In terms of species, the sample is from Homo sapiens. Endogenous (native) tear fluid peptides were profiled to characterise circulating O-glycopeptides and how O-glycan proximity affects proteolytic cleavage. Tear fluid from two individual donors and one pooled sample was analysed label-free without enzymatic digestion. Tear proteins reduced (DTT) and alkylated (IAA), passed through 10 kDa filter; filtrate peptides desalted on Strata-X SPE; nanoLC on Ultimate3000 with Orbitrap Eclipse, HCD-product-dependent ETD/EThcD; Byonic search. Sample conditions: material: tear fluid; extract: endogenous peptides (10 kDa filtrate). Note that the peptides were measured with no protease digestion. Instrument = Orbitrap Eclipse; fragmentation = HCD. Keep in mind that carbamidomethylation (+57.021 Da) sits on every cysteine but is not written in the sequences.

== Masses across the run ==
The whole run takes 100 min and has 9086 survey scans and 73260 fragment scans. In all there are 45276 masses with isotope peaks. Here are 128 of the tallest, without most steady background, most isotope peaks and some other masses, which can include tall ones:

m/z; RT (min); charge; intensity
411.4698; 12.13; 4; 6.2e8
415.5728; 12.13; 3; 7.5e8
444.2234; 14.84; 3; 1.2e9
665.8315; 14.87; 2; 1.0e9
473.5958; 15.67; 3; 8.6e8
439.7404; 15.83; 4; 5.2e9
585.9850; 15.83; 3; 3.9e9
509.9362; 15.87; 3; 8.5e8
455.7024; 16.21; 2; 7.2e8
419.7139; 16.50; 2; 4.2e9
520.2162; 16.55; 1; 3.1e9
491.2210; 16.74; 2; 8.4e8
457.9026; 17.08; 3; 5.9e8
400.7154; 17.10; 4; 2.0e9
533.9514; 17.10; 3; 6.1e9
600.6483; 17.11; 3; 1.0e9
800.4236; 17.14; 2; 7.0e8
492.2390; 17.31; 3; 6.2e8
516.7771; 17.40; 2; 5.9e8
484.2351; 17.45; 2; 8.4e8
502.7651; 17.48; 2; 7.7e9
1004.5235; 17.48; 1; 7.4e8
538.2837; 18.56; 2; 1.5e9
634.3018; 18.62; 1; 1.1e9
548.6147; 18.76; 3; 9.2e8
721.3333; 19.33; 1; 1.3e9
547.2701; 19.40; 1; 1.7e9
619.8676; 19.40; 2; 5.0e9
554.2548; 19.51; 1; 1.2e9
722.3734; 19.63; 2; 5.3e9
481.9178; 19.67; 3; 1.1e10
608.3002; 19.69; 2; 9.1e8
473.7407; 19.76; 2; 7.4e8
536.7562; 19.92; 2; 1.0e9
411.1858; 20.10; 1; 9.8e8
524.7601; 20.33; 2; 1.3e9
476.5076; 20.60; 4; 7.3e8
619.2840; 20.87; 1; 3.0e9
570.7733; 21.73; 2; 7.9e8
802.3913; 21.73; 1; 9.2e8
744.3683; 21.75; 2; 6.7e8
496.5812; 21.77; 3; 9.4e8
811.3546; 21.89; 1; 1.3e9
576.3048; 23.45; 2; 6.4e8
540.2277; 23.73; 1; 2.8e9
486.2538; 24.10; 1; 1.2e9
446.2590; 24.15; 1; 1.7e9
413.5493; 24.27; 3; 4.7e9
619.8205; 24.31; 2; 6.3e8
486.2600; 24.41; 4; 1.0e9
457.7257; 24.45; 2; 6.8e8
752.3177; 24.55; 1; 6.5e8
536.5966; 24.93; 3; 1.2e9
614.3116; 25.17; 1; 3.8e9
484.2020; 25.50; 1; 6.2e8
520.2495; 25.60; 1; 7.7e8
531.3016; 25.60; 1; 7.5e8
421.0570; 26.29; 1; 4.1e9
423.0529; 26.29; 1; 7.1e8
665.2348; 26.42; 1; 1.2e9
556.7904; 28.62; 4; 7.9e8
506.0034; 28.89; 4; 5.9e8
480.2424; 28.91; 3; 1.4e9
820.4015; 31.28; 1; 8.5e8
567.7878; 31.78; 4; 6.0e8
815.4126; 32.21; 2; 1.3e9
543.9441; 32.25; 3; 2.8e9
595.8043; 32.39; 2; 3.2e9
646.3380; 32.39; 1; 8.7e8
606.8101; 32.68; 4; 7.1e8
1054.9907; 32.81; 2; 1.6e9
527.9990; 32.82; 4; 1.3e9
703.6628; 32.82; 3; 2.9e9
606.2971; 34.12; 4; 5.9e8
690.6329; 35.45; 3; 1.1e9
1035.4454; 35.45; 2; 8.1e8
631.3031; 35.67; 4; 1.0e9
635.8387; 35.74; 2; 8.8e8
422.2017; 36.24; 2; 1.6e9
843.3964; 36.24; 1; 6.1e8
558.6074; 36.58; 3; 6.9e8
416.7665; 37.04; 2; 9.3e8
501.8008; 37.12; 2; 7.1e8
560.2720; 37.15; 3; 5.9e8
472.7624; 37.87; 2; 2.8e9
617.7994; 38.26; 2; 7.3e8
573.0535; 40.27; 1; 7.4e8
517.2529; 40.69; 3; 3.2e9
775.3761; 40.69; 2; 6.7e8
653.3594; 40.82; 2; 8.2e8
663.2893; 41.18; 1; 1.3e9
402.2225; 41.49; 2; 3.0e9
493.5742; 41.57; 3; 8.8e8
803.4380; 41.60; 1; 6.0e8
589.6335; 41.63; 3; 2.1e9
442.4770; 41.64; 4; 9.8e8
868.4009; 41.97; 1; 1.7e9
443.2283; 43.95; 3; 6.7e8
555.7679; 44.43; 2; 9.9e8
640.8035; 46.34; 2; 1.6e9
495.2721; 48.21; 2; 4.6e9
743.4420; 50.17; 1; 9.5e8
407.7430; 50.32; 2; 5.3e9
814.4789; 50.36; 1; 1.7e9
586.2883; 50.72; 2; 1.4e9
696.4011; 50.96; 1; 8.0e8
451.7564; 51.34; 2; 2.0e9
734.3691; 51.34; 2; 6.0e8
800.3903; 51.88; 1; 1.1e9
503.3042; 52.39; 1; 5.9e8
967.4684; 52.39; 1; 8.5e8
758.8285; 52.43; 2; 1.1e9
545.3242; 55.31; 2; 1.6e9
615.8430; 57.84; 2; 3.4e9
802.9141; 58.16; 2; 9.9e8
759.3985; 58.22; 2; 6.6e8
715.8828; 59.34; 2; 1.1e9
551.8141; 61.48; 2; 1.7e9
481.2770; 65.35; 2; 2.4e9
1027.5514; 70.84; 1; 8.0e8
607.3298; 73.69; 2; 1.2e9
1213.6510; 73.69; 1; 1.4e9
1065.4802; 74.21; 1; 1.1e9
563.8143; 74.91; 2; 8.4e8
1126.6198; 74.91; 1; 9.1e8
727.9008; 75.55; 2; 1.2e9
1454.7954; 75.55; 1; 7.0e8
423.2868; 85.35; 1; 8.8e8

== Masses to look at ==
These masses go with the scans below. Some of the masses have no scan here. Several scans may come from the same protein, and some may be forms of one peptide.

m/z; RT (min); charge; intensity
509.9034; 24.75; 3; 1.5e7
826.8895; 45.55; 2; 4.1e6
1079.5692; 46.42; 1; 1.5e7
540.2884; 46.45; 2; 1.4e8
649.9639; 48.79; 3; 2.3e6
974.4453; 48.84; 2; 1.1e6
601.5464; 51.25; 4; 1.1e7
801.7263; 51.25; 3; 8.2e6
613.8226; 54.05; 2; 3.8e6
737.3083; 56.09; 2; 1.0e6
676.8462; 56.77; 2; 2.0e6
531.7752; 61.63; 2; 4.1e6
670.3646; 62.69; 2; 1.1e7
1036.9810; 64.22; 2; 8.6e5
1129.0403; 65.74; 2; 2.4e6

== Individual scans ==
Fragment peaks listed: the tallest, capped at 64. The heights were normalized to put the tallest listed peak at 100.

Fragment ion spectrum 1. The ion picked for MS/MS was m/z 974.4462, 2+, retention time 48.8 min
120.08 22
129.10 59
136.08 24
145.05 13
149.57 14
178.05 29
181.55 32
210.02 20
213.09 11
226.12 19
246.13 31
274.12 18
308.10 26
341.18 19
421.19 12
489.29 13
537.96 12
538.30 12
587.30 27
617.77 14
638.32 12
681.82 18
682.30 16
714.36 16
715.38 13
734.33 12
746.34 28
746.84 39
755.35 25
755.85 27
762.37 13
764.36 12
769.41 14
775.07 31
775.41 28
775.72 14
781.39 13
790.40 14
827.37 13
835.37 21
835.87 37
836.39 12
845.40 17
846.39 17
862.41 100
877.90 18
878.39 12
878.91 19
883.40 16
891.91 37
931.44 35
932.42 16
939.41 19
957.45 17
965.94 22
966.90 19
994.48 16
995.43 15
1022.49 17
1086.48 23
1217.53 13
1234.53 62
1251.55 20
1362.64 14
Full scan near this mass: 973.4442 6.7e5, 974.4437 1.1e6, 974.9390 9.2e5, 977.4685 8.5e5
Peptide call: KFGRNGSDCPDKFCLF
Confidence: highly likely, 90%
From: Lactotransferrin (LTF, P02788)
Assignments:
m/z 714.36: y5
m/z 1086.48: y8
m/z 489.29: b4
m/z 862.41: b8
m/z 1234.53: b11
m/z 617.77: b11^2+
m/z 1362.64: b12
m/z 681.82: b12^2+
m/z 755.35: b13^2+
m/z 835.37: b14^2+
m/z 891.91: b15^2+
m/z 845.40: b8-NH3
m/z 746.34: b13-H2O^2+
m/z 746.84: b13-NH3^2+
m/z 883.40: b15-NH3^2+
m/z 965.94: prec-NH3^2+
m/z 341.18: internal PDK
m/z 120.08: imm(F)
m/z 755.85: b13^2+ M+1
m/z 835.87: b14^2+ M+1

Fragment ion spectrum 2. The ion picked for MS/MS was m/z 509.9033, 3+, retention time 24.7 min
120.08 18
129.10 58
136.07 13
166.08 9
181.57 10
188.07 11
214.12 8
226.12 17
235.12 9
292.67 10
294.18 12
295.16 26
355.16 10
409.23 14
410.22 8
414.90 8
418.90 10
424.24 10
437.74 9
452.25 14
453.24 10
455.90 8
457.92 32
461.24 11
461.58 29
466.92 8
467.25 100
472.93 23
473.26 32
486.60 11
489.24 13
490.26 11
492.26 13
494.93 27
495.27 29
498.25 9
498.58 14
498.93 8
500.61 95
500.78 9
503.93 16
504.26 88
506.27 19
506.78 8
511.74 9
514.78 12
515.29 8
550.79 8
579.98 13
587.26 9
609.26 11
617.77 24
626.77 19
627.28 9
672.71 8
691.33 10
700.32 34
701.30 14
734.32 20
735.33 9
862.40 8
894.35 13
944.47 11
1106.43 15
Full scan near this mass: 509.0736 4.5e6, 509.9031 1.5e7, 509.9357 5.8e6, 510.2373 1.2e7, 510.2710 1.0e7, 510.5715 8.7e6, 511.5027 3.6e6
Compared with scan 1, this peptide measures about 420.19 Da lighter. Shared peaks include that scan's b8 and b11^2+. Moved by the same mass: scan 1's y5 to 294.18 (y2 here).
Peptide call: KFGRNGSDCPDKF
Confidence: highly likely, 90%
From: Lactotransferrin (LTF, P02788)
Assignments:
m/z 166.08: y1
m/z 294.18: y2
m/z 506.27: y4
m/z 626.77: y11^2+
m/z 700.32: y12^2+
m/z 862.40: b8
m/z 511.74: b9^2+
m/z 617.77: b11^2+
m/z 609.26: b11-NH3^2+
m/z 120.08: imm(F)

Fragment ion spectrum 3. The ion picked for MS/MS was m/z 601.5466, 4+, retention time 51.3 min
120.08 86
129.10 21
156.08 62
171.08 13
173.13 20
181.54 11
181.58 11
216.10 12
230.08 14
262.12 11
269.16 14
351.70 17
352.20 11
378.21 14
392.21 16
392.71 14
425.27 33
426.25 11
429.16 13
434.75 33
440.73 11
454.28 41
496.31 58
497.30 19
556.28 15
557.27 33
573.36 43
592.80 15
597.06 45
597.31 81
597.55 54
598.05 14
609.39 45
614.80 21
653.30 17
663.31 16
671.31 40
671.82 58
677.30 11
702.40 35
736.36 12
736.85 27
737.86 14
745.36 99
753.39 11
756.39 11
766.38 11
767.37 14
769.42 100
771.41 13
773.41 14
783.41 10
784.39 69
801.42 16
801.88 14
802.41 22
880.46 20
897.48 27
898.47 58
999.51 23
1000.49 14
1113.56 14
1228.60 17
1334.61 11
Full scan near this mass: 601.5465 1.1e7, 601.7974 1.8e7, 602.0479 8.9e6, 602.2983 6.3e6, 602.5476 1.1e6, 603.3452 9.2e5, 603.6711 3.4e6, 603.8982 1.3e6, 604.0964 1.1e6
Peptide call: QSETKNLLFNDNTECLARLH
Confidence: almost certain, 99%
From: Lactotransferrin (LTF, P02788)
Assignments:
m/z 156.08: y1
m/z 269.16: y2
m/z 425.27: y3
m/z 496.31: y4
m/z 609.39: y5
m/z 769.42: y6
m/z 898.47: y7
m/z 999.51: y8
m/z 1113.56: y9
m/z 557.27: y9^2+
m/z 1228.60: y10
m/z 614.80: y10^2+
m/z 671.82: y11^2+
m/z 745.36: y12^2+
m/z 801.88: y13^2+
m/z 216.10: b2
m/z 801.42: b7
m/z 753.39: b13^2+
m/z 880.46: y7-H2O
m/z 440.73: y7-H2O^2+
m/z 663.31: y11-NH3^2+
m/z 736.36: y12-H2O^2+
m/z 736.85: y12-NH3^2+
m/z 429.16: b4-NH3
m/z 556.28: b5-H2O
m/z 671.31: b6-NH3
m/z 783.41: b7-H2O
m/z 784.39: b7-NH3
m/z 392.21: b7-H2O^2+
m/z 392.71: b7-NH3^2+
m/z 897.48: b8-NH3
m/z 597.06: prec-H2O^4+
m/z 597.31: prec-NH3^4+
m/z 230.08: internal ND
m/z 262.12: internal FN
m/z 120.08: imm(F)
m/z 597.55: prec-NH3^4+ M+1

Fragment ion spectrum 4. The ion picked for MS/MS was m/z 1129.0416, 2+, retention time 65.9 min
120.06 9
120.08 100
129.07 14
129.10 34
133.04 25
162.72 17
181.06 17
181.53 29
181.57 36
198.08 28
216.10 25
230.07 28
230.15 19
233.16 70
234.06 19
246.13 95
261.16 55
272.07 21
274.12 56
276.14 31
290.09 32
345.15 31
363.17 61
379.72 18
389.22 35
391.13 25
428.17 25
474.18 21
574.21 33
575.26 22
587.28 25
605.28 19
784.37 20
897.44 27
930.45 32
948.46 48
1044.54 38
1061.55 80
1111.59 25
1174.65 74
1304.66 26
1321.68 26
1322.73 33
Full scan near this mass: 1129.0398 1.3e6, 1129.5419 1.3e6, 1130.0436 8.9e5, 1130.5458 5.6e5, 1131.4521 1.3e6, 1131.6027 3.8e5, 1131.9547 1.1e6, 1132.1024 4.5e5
Peptide call: LFQSETKNLLFNDNTECLA
Confidence: highly likely, 90%
From: Lactotransferrin (LTF, P02788)
Assignments:
m/z 363.17: y3
m/z 261.16: b2
m/z 389.22: b3
m/z 605.28: b5
m/z 948.46: b8
m/z 1061.55: b9
m/z 1174.65: b10
m/z 575.26: y5-H2O
m/z 587.28: b5-H2O
m/z 930.45: b8-H2O
m/z 1044.54: b9-NH3
m/z 1304.66: b11-NH3
m/z 233.16: a2
m/z 198.08: internal QS-H2O
m/z 216.10: internal QS
m/z 230.07: internal ND
m/z 230.15: internal TK
m/z 246.13: internal CL-CO
m/z 274.12: internal CL
m/z 391.13: internal TEC
m/z 120.08: imm(F)
m/z 133.04: imm(C(cam))

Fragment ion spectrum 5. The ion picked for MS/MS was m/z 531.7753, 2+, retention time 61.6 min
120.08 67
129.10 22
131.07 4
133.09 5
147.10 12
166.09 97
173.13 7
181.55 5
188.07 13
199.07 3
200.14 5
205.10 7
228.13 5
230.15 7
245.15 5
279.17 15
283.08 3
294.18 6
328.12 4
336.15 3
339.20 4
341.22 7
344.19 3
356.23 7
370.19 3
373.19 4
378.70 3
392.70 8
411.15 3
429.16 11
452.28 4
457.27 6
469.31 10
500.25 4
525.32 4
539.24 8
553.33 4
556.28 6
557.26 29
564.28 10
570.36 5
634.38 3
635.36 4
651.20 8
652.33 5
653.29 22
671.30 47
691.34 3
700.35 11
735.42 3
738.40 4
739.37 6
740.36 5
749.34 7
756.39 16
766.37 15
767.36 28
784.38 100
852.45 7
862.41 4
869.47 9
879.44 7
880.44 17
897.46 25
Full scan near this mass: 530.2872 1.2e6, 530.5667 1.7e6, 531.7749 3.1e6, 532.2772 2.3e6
Peptide call: [-17.0265]-QSETKNLLF
Confidence: almost certain, 99%
From: Lactotransferrin (LTF, P02788)
Assignments:
m/z 166.09: y1
m/z 279.17: y2
m/z 199.07: b2
m/z 328.12: b3
m/z 429.16: b4
m/z 557.26: b5
m/z 671.30: b6
m/z 336.15: b6^2+
m/z 784.38: b7
m/z 392.70: b7^2+
m/z 897.46: b8
m/z 411.15: b4-H2O
m/z 539.24: b5-H2O
m/z 653.29: b6-H2O
m/z 766.37: b7-H2O
m/z 767.36: b7-NH3
m/z 879.44: b8-H2O
m/z 880.44: b8-NH3
m/z 756.39: a7
m/z 869.47: a8
m/z 200.14: internal NL-CO
m/z 228.13: internal NL
m/z 230.15: internal TK
m/z 341.22: internal NLL
m/z 356.23: internal KNL
m/z 457.27: internal TKNL
m/z 469.31: internal KNLL
m/z 120.08: imm(F)

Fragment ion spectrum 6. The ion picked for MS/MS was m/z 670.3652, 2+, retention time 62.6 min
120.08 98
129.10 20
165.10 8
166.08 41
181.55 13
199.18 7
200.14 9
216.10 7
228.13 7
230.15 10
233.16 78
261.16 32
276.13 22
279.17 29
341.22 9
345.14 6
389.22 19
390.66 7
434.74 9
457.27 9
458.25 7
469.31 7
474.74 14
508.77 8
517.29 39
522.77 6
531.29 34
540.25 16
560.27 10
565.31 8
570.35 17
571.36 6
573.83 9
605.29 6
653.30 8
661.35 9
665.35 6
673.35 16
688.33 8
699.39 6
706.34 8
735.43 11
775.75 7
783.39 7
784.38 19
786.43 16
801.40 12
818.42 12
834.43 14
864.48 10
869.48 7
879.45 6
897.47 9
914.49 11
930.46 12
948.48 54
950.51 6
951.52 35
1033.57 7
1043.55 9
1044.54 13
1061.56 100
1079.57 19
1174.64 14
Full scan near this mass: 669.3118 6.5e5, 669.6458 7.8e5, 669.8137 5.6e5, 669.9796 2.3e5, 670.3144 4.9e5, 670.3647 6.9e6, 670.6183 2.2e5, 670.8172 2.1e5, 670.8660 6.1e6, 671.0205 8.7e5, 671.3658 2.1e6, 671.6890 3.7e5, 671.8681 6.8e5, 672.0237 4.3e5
Against scan 4, this peptide measures about 917.35 Da lighter. The peaks in common include that scan's b2, b3, b5, b8, b9 and b10.
Peptide call: LFQSETKNLLF
Confidence: almost certain, 99%
From: Lactotransferrin (LTF, P02788)
Assignments:
m/z 166.08: y1
m/z 279.17: y2
m/z 735.43: y6
m/z 864.48: y7
m/z 951.52: y8
m/z 1079.57: y9
m/z 261.16: b2
m/z 389.22: b3
m/z 605.29: b5
m/z 706.34: b6
m/z 834.43: b7
m/z 948.48: b8
m/z 474.74: b8^2+
m/z 1061.56: b9
m/z 531.29: b9^2+
m/z 1174.64: b10
m/z 688.33: b6-H2O
m/z 930.46: b8-H2O
m/z 1043.55: b9-H2O
m/z 1044.54: b9-NH3
m/z 522.77: b9-NH3^2+
m/z 233.16: a2
m/z 1033.57: a9
m/z 216.10: internal QS
m/z 228.13: internal NL
m/z 230.15: internal TK
m/z 276.13: internal FQ
m/z 341.22: internal NLL
m/z 345.14: internal QSE
m/z 469.31: internal KNLL
m/z 120.08: imm(F)

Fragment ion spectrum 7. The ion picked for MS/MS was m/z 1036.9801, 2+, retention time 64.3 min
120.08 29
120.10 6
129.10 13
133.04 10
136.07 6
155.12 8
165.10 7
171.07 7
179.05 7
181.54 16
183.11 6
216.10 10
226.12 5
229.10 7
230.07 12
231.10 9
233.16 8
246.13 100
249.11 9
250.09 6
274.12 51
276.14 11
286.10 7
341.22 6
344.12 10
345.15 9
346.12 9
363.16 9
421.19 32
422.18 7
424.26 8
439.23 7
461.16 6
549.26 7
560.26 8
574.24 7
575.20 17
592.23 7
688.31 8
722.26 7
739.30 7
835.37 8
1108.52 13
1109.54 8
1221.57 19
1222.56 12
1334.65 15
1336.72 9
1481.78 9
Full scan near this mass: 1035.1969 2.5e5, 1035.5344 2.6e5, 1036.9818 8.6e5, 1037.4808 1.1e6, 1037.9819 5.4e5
Peptide call: CLFQSETKNLLFNDNTE
Confidence: highly likely, 90%
From: Lactotransferrin (LTF, P02788)
Assignments:
m/z 249.11: y2
m/z 592.23: y5
m/z 739.30: y6
m/z 274.12: b2
m/z 421.19: b3
m/z 1108.52: b9
m/z 1221.57: b10
m/z 231.10: y2-H2O
m/z 346.12: y3-NH3
m/z 575.20: y5-NH3
m/z 722.26: y6-NH3
m/z 133.04: a1
m/z 246.13: a2
m/z 216.10: internal QS
m/z 276.14: internal FQ
m/z 344.12: internal NDN
m/z 120.08: imm(F)

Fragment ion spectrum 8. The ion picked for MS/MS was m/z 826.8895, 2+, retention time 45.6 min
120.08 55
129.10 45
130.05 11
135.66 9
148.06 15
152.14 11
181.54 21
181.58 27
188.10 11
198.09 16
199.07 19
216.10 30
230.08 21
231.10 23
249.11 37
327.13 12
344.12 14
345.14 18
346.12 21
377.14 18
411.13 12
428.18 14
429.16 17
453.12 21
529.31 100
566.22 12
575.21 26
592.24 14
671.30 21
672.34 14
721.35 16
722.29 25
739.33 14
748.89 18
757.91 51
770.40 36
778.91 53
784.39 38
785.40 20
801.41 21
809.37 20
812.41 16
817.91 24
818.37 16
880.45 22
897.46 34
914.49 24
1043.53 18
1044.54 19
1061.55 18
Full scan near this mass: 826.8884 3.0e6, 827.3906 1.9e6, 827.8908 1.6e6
Relative to scan 3, the neutral mass is about 750.39 Da lighter. The peaks in common include that scan's b2 and b7. Moved by the same mass: that scan's y8 to 249.11 (y2 here).
Peptide call: QSETKNLLFNDNTE
Confidence: almost certain, 99%
From: Lactotransferrin (LTF, P02788)
Assignments:
m/z 148.06: y1
m/z 249.11: y2
m/z 216.10: b2
m/z 345.14: b3
m/z 801.41: b7
m/z 914.49: b8
m/z 1061.55: b9
m/z 231.10: y2-H2O
m/z 346.12: y3-NH3
m/z 198.09: b2-H2O
m/z 199.07: b2-NH3
m/z 327.13: b3-H2O
m/z 428.18: b4-H2O
m/z 429.16: b4-NH3
m/z 671.30: b6-NH3
m/z 784.39: b7-NH3
m/z 897.46: b8-NH3
m/z 1043.53: b9-H2O
m/z 1044.54: b9-NH3
m/z 188.10: a2
m/z 818.37: prec-NH3^2+
m/z 230.08: internal ND
m/z 344.12: internal NDN
m/z 377.14: internal FND
m/z 120.08: imm(F)

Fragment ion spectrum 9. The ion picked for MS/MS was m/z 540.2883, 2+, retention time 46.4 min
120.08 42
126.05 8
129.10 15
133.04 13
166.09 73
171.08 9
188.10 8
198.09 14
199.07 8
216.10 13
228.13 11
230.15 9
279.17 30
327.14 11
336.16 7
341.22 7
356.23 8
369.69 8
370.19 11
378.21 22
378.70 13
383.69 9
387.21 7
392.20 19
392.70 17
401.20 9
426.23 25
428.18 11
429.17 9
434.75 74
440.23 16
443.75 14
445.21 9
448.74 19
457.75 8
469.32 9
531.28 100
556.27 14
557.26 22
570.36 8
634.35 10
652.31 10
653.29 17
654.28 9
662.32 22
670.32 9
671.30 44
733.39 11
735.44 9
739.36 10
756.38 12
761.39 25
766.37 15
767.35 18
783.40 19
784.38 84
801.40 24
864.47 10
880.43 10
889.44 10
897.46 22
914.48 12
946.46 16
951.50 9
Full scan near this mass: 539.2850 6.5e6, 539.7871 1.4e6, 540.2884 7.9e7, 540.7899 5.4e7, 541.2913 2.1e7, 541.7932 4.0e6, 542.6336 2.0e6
Against scan 5, this peptide measures about 17.03 Da heavier. Recurring here: scan 5's y1 and y2. Moved by the same mass, divided by the ion's charge: that scan's b2 to 216.10, b7 to 801.40, b7^2+ to 401.20, b8 to 914.48.
Peptide call: QSETKNLLF
Confidence: almost certain, 99%
From: Lactotransferrin (LTF, P02788)
Assignments:
m/z 166.09: y1
m/z 279.17: y2
m/z 735.44: y6
m/z 864.47: y7
m/z 951.50: y8
m/z 216.10: b2
m/z 801.40: b7
m/z 401.20: b7^2+
m/z 914.48: b8
m/z 457.75: b8^2+
m/z 198.09: b2-H2O
m/z 199.07: b2-NH3
m/z 428.18: b4-H2O
m/z 429.17: b4-NH3
m/z 556.27: b5-H2O
m/z 557.26: b5-NH3
m/z 670.32: b6-H2O
m/z 671.30: b6-NH3
m/z 336.16: b6-NH3^2+
m/z 783.40: b7-H2O
m/z 784.38: b7-NH3
m/z 392.20: b7-H2O^2+
m/z 392.70: b7-NH3^2+
m/z 897.46: b8-NH3
m/z 448.74: b8-H2O^2+
m/z 188.10: a2
m/z 531.28: prec-H2O^2+
m/z 228.13: internal NL
m/z 230.15: internal TK
m/z 341.22: internal NLL
m/z 356.23: internal KNL
m/z 120.08: imm(F)

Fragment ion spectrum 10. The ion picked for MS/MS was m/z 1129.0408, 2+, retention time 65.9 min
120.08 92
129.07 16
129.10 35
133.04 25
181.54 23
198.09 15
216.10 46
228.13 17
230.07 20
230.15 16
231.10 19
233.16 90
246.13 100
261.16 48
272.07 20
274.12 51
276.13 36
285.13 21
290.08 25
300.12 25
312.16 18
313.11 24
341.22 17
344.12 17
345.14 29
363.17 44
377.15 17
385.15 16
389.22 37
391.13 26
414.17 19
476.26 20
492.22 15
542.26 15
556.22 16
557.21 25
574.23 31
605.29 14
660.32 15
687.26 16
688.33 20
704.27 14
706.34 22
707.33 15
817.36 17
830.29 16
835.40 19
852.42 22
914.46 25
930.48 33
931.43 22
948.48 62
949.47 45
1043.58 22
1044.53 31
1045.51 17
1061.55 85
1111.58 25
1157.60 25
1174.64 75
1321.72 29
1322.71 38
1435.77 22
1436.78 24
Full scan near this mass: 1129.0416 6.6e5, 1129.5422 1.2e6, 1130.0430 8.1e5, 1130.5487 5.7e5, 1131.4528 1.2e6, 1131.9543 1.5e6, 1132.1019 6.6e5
The same precursor as scan 4 and at about the same time. Shared peaks include scan 4's b2, b3, b5, b8, b9, b10 and y3.
Peptide call: LFQSETKNLLFNDNTECLA
Confidence: almost certain, 99%
From: Lactotransferrin (LTF, P02788)
Assignments:
m/z 363.17: y3
m/z 492.22: y4
m/z 261.16: b2
m/z 389.22: b3
m/z 476.26: b4
m/z 605.29: b5
m/z 706.34: b6
m/z 948.48: b8
m/z 1061.55: b9
m/z 1174.64: b10
m/z 1321.72: b11
m/z 1435.77: b12
m/z 688.33: b6-H2O
m/z 930.48: b8-H2O
m/z 1044.53: b9-NH3
m/z 1157.60: b10-NH3
m/z 233.16: a2
m/z 198.09: internal QS-H2O
m/z 216.10: internal QS
m/z 228.13: internal NL
m/z 230.15: internal TK
m/z 246.13: internal CL-CO
m/z 272.07: internal EC-H2O
m/z 274.12: internal CL
m/z 276.13: internal FQ
m/z 290.08: internal EC
m/z 341.22: internal NLL
m/z 344.12: internal NDN
m/z 345.14: internal QSE
m/z 120.08: imm(F)
m/z 133.04: imm(C(cam))
m/z 1322.71: b11 M+1
m/z 1436.78: b12 M+1

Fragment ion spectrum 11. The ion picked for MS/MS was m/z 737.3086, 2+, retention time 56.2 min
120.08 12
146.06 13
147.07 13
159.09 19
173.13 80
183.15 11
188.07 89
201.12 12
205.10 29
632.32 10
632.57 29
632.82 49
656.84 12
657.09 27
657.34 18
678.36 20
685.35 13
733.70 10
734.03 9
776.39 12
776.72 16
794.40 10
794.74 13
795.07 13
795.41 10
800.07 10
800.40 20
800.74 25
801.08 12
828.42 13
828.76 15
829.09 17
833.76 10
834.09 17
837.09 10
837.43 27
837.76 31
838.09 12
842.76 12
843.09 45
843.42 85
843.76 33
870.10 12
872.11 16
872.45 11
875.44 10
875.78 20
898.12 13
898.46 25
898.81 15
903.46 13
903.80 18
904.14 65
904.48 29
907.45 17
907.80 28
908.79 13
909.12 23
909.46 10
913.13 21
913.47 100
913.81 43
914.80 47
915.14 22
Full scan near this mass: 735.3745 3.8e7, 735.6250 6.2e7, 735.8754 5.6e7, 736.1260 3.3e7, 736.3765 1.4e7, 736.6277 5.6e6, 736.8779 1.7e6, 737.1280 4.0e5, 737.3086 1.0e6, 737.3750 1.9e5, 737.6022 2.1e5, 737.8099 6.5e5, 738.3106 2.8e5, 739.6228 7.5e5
Peptide call: no confident match

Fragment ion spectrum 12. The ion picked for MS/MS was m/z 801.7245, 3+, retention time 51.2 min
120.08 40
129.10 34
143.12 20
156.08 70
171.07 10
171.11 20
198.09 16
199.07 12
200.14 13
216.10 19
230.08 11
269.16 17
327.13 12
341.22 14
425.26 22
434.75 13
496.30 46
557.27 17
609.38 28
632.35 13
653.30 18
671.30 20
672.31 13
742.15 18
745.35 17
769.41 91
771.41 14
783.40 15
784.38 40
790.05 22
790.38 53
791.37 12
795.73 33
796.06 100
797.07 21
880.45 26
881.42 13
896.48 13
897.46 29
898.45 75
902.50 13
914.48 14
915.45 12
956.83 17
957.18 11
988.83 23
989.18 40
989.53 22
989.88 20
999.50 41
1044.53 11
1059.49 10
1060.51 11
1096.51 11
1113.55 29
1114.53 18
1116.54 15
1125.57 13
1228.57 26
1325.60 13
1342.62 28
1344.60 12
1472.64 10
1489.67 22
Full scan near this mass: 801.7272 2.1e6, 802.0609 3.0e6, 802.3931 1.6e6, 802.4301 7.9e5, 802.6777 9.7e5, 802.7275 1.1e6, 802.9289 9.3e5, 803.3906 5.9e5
The same neutral mass as scan 3, in a different charge state and at about the same time. Recurring here: that scan's y5, y6, y7, y8, y9, y9^2+, y10 and y12^2+.
Peptide call: QSETKNLLFNDNTECLARLH
Confidence: almost certain, 99%
From: Lactotransferrin (LTF, P02788)
Assignments:
m/z 156.08: y1
m/z 269.16: y2
m/z 425.26: y3
m/z 496.30: y4
m/z 609.38: y5
m/z 769.41: y6
m/z 898.45: y7
m/z 999.50: y8
m/z 1113.55: y9
m/z 557.27: y9^2+
m/z 1228.57: y10
m/z 1342.62: y11
m/z 1489.67: y12
m/z 745.35: y12^2+
m/z 915.45: y15^2+
m/z 216.10: b2
m/z 914.48: b8
m/z 880.45: y7-H2O
m/z 881.42: y7-NH3
m/z 1096.51: y9-NH3
m/z 1325.60: y11-NH3
m/z 1472.64: y12-NH3
m/z 198.09: b2-H2O
m/z 199.07: b2-NH3
m/z 327.13: b3-H2O
m/z 671.30: b6-NH3
m/z 783.40: b7-H2O
m/z 784.38: b7-NH3
m/z 896.48: b8-H2O
m/z 897.46: b8-NH3
m/z 1044.53: b9-NH3
m/z 1059.49: b18-NH3^2+
m/z 795.73: prec-H2O^3+
m/z 796.06: prec-NH3^3+
m/z 230.08: internal ND
m/z 341.22: internal NLL
m/z 120.08: imm(F)

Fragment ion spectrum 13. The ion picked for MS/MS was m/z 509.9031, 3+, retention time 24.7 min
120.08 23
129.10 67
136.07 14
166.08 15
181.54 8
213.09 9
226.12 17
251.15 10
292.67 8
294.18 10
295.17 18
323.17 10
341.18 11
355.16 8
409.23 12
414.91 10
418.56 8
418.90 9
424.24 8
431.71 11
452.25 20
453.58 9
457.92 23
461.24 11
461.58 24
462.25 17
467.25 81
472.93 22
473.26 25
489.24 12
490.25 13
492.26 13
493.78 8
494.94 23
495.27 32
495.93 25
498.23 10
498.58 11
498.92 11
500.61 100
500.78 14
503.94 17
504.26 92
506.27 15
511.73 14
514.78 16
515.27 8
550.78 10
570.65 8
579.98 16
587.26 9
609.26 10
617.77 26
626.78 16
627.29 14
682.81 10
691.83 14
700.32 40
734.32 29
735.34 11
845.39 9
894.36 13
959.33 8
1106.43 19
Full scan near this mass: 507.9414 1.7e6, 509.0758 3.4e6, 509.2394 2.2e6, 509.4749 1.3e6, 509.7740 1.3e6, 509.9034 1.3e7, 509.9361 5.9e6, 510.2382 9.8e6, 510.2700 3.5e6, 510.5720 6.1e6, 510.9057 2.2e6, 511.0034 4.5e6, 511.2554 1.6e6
Same precursor as scan 2 and at about the same time. Recurring here: that scan's b9^2+, b11^2+, y1, y2, y4, y11^2+ and y12^2+.
Peptide call: KFGRNGSDCPDKF
Confidence: almost certain, 99%
From: Lactotransferrin (LTF, P02788)
Assignments:
m/z 166.08: y1
m/z 294.18: y2
m/z 506.27: y4
m/z 626.78: y11^2+
m/z 700.32: y12^2+
m/z 431.71: b8^2+
m/z 511.73: b9^2+
m/z 617.77: b11^2+
m/z 489.24: y4-NH3
m/z 845.39: b8-NH3
m/z 609.26: b11-NH3^2+
m/z 120.08: imm(F)

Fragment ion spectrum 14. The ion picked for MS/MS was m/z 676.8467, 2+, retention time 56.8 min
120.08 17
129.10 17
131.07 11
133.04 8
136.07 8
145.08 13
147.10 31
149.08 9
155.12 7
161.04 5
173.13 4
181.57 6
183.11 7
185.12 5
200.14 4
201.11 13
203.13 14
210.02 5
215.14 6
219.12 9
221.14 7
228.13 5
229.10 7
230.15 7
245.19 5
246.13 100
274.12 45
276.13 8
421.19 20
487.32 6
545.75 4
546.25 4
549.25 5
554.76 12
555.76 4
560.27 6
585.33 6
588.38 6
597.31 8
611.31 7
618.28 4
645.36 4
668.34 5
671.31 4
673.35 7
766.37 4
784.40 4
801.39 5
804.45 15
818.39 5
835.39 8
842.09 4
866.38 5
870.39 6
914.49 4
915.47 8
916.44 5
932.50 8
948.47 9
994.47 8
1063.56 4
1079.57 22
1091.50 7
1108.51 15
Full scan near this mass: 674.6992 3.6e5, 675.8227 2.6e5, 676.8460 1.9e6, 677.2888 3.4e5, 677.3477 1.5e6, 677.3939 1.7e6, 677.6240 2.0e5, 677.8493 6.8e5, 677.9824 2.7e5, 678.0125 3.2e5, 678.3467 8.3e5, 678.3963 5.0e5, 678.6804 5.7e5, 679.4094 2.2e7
Relative to scan 7, the neutral mass is about 720.27 Da lighter. Shared peaks include scan 7's b2, b3 and b9.
Peptide call: CLFQSETKNLL
Confidence: almost certain, 99%
From: Lactotransferrin (LTF, P02788)
Assignments:
m/z 245.19: y2
m/z 487.32: y4
m/z 588.38: y5
m/z 804.45: y7
m/z 932.50: y8
m/z 1079.57: y9
m/z 274.12: b2
m/z 421.19: b3
m/z 549.25: b4
m/z 866.38: b7
m/z 994.47: b8
m/z 1108.51: b9
m/z 554.76: b9^2+
m/z 611.31: b10^2+
m/z 914.49: y8-H2O
m/z 915.47: y8-NH3
m/z 1091.50: b9-NH3
m/z 545.75: b9-H2O^2+
m/z 546.25: b9-NH3^2+
m/z 133.04: a1
m/z 246.13: a2
m/z 668.34: prec-NH3^2+
m/z 230.15: internal TK
m/z 276.13: internal FQ
m/z 120.08: imm(F)

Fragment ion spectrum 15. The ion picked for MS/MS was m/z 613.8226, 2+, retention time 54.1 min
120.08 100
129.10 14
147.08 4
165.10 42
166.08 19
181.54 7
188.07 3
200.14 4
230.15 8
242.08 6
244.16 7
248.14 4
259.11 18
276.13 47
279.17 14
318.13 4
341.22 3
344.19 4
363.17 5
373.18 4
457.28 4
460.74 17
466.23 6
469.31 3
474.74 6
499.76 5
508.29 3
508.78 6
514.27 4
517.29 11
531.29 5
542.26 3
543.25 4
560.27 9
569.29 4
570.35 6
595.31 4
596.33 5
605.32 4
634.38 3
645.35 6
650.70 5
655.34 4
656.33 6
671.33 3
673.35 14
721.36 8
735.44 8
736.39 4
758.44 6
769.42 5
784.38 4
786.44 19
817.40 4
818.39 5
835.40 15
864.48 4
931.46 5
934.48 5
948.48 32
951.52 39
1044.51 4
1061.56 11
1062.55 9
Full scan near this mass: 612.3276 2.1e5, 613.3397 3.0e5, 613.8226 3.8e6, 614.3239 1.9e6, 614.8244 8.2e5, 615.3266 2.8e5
Against scan 6, the neutral mass is about 113.09 Da lighter. Recurring here: scan 6's y1, y2, y6, y7 and y8. Shifted by that mass, divided by the ion's charge: that scan's b3 to 276.13 (b2 here), b7 to 721.36 (b6 here), b8 to 835.40 (b7 here), b9 to 948.48 (b8 here), b9^2+ to 474.74 (b8^2+ here).
Peptide call: FQSETKNLLF
Confidence: almost certain, 99%
From: Lactotransferrin (LTF, P02788)
Assignments:
m/z 166.08: y1
m/z 279.17: y2
m/z 634.38: y5
m/z 735.44: y6
m/z 864.48: y7
m/z 951.52: y8
m/z 276.13: b2
m/z 363.17: b3
m/z 721.36: b6
m/z 835.40: b7
m/z 948.48: b8
m/z 474.74: b8^2+
m/z 1061.56: b9
m/z 531.29: b9^2+
m/z 934.48: y8-NH3
m/z 1062.55: y9-NH3
m/z 259.11: b2-NH3
m/z 817.40: b7-H2O
m/z 931.46: b8-NH3
m/z 466.23: b8-NH3^2+
m/z 248.14: a2
m/z 605.32: prec-NH3^2+
m/z 230.15: internal TK
m/z 318.13: internal SET
m/z 341.22: internal NLL
m/z 344.19: internal TKN
m/z 457.28: internal TKNL
m/z 469.31: internal KNLL
m/z 120.08: imm(F)

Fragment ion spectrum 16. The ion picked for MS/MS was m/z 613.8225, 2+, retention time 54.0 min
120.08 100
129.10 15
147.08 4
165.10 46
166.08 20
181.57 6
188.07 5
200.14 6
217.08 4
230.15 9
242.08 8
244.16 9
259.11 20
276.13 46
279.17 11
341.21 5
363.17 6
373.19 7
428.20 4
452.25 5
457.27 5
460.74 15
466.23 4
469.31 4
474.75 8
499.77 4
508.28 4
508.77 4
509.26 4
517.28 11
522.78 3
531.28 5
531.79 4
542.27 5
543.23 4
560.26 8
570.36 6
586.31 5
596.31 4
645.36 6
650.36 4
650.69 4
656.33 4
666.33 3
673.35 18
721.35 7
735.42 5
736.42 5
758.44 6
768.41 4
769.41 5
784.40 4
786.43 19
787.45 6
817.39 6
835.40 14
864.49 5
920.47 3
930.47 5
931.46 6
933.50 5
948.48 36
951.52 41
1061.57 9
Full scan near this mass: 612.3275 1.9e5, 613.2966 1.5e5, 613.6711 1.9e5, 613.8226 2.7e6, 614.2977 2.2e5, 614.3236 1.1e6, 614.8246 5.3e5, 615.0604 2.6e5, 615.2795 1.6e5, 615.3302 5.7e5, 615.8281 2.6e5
The same precursor as scan 15 and at about the same time. Recurring here: that scan's b8, b8^2+, b9, b9^2+, y1, y2, y7 and y8.
Peptide call: FQSETKNLLF
Confidence: almost certain, 99%
From: Lactotransferrin (LTF, P02788)
Assignments:
m/z 166.08: y1
m/z 279.17: y2
m/z 864.49: y7
m/z 951.52: y8
m/z 276.13: b2
m/z 363.17: b3
m/z 721.35: b6
m/z 835.40: b7
m/z 948.48: b8
m/z 474.75: b8^2+
m/z 1061.57: b9
m/z 531.28: b9^2+
m/z 933.50: y8-H2O
m/z 259.11: b2-NH3
m/z 817.39: b7-H2O
m/z 930.47: b8-H2O
m/z 931.46: b8-NH3
m/z 466.23: b8-NH3^2+
m/z 522.78: b9-NH3^2+
m/z 230.15: internal TK
m/z 120.08: imm(F)

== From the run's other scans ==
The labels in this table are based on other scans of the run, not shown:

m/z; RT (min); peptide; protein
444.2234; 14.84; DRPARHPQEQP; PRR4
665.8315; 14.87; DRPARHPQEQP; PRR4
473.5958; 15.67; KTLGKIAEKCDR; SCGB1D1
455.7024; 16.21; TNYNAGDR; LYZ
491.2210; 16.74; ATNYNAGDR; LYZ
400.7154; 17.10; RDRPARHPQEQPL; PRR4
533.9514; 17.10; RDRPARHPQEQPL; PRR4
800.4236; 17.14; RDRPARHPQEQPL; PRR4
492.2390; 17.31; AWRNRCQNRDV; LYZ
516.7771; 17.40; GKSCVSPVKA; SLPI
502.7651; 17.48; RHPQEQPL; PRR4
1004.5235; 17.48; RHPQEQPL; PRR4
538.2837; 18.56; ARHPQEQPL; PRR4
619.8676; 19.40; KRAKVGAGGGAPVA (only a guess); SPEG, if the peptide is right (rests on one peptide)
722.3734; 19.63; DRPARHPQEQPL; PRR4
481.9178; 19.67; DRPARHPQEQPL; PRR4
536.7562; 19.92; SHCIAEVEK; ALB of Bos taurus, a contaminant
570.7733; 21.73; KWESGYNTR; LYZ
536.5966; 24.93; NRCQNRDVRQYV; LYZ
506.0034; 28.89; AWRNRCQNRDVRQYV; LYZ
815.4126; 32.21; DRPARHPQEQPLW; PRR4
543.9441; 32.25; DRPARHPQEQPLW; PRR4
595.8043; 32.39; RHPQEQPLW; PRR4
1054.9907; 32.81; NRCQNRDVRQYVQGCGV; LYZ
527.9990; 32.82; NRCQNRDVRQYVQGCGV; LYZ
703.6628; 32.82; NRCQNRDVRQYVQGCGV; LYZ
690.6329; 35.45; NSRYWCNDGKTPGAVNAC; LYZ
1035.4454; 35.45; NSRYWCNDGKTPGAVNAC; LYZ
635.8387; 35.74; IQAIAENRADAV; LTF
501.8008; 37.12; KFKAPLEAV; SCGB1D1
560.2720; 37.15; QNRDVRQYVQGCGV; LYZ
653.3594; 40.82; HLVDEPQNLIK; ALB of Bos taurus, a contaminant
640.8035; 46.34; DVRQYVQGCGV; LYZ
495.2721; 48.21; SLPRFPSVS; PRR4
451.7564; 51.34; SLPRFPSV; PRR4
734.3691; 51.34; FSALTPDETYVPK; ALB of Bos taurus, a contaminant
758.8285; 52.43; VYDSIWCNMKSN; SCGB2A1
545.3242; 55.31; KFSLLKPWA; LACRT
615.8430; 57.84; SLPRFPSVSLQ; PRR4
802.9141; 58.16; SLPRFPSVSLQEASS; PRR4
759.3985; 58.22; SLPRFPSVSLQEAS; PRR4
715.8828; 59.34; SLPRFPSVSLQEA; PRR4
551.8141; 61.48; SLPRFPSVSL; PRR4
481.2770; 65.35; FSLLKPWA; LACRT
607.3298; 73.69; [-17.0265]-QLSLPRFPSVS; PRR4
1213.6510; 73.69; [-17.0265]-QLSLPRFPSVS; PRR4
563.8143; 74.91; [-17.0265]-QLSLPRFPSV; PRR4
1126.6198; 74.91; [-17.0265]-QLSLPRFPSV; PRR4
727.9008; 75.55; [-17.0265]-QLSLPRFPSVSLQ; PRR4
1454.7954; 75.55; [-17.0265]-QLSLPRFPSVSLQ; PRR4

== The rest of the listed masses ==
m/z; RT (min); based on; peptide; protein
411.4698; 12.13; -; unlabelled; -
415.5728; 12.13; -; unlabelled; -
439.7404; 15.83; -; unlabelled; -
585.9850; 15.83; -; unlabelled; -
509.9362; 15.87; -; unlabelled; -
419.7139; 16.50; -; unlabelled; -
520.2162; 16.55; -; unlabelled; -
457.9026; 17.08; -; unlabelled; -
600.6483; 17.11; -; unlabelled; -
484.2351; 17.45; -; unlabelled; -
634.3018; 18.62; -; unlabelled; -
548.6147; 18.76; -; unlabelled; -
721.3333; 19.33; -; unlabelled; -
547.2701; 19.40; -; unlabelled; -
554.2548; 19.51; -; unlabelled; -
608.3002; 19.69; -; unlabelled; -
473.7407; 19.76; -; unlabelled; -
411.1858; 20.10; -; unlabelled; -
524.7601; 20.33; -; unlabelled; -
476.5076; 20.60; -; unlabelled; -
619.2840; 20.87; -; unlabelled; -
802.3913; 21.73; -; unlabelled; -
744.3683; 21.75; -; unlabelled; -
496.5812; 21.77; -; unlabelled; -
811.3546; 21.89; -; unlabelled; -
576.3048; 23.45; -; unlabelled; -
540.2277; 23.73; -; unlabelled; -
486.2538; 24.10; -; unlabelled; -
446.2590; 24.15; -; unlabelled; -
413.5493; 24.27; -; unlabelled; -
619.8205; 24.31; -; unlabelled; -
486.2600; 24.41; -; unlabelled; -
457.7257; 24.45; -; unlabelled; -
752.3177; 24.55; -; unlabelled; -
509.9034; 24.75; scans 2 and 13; KFGRNGSDCPDKF; LTF
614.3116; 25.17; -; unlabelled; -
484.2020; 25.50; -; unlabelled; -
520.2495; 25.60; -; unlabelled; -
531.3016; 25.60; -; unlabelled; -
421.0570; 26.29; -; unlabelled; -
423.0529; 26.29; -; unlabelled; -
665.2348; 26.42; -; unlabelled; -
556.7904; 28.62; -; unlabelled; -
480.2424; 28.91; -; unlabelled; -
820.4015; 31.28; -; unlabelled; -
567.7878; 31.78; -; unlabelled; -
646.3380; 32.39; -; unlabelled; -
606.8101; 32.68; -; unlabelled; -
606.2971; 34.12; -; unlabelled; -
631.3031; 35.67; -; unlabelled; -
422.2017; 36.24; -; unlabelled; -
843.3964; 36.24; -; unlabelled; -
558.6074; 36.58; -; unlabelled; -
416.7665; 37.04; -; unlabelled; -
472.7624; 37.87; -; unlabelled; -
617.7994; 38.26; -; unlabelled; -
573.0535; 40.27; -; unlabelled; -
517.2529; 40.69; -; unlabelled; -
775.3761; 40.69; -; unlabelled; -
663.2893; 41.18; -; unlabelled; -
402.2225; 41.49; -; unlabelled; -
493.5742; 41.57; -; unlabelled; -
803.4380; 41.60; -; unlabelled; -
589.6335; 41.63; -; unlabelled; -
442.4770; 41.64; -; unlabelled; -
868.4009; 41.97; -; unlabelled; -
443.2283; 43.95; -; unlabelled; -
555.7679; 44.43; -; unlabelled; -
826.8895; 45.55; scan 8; QSETKNLLFNDNTE; LTF
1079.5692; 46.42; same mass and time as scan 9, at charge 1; QSETKNLLF; LTF
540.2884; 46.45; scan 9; QSETKNLLF; LTF
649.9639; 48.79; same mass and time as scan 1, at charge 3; KFGRNGSDCPDKFCLF; LTF
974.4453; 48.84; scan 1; KFGRNGSDCPDKFCLF; LTF
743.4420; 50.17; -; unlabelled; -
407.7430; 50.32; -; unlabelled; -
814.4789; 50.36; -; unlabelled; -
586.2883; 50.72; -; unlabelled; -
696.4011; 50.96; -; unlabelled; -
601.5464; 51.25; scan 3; QSETKNLLFNDNTECLARLH; LTF
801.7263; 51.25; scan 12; QSETKNLLFNDNTECLARLH; LTF
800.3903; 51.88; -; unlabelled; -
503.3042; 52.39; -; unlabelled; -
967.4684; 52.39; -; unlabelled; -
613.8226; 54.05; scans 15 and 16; FQSETKNLLF; LTF
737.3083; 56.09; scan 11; unlabelled; -
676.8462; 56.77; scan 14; CLFQSETKNLL; LTF
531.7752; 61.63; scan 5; [-17.0265]-QSETKNLLF; LTF
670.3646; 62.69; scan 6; LFQSETKNLLF; LTF
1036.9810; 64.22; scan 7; CLFQSETKNLLFNDNTE; LTF
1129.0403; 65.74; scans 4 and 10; LFQSETKNLLFNDNTECLA; LTF
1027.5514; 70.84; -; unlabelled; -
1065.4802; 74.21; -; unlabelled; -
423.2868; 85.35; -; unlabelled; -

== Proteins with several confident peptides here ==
- Scans 1, 2, 3, 4, 5, 6, 7, 8, 9, 10, 12, 13, 14, 15 and 16: 10 peptides of Lactotransferrin (LTF, P02788). These scans cover residues 638-673 of its 710 residues.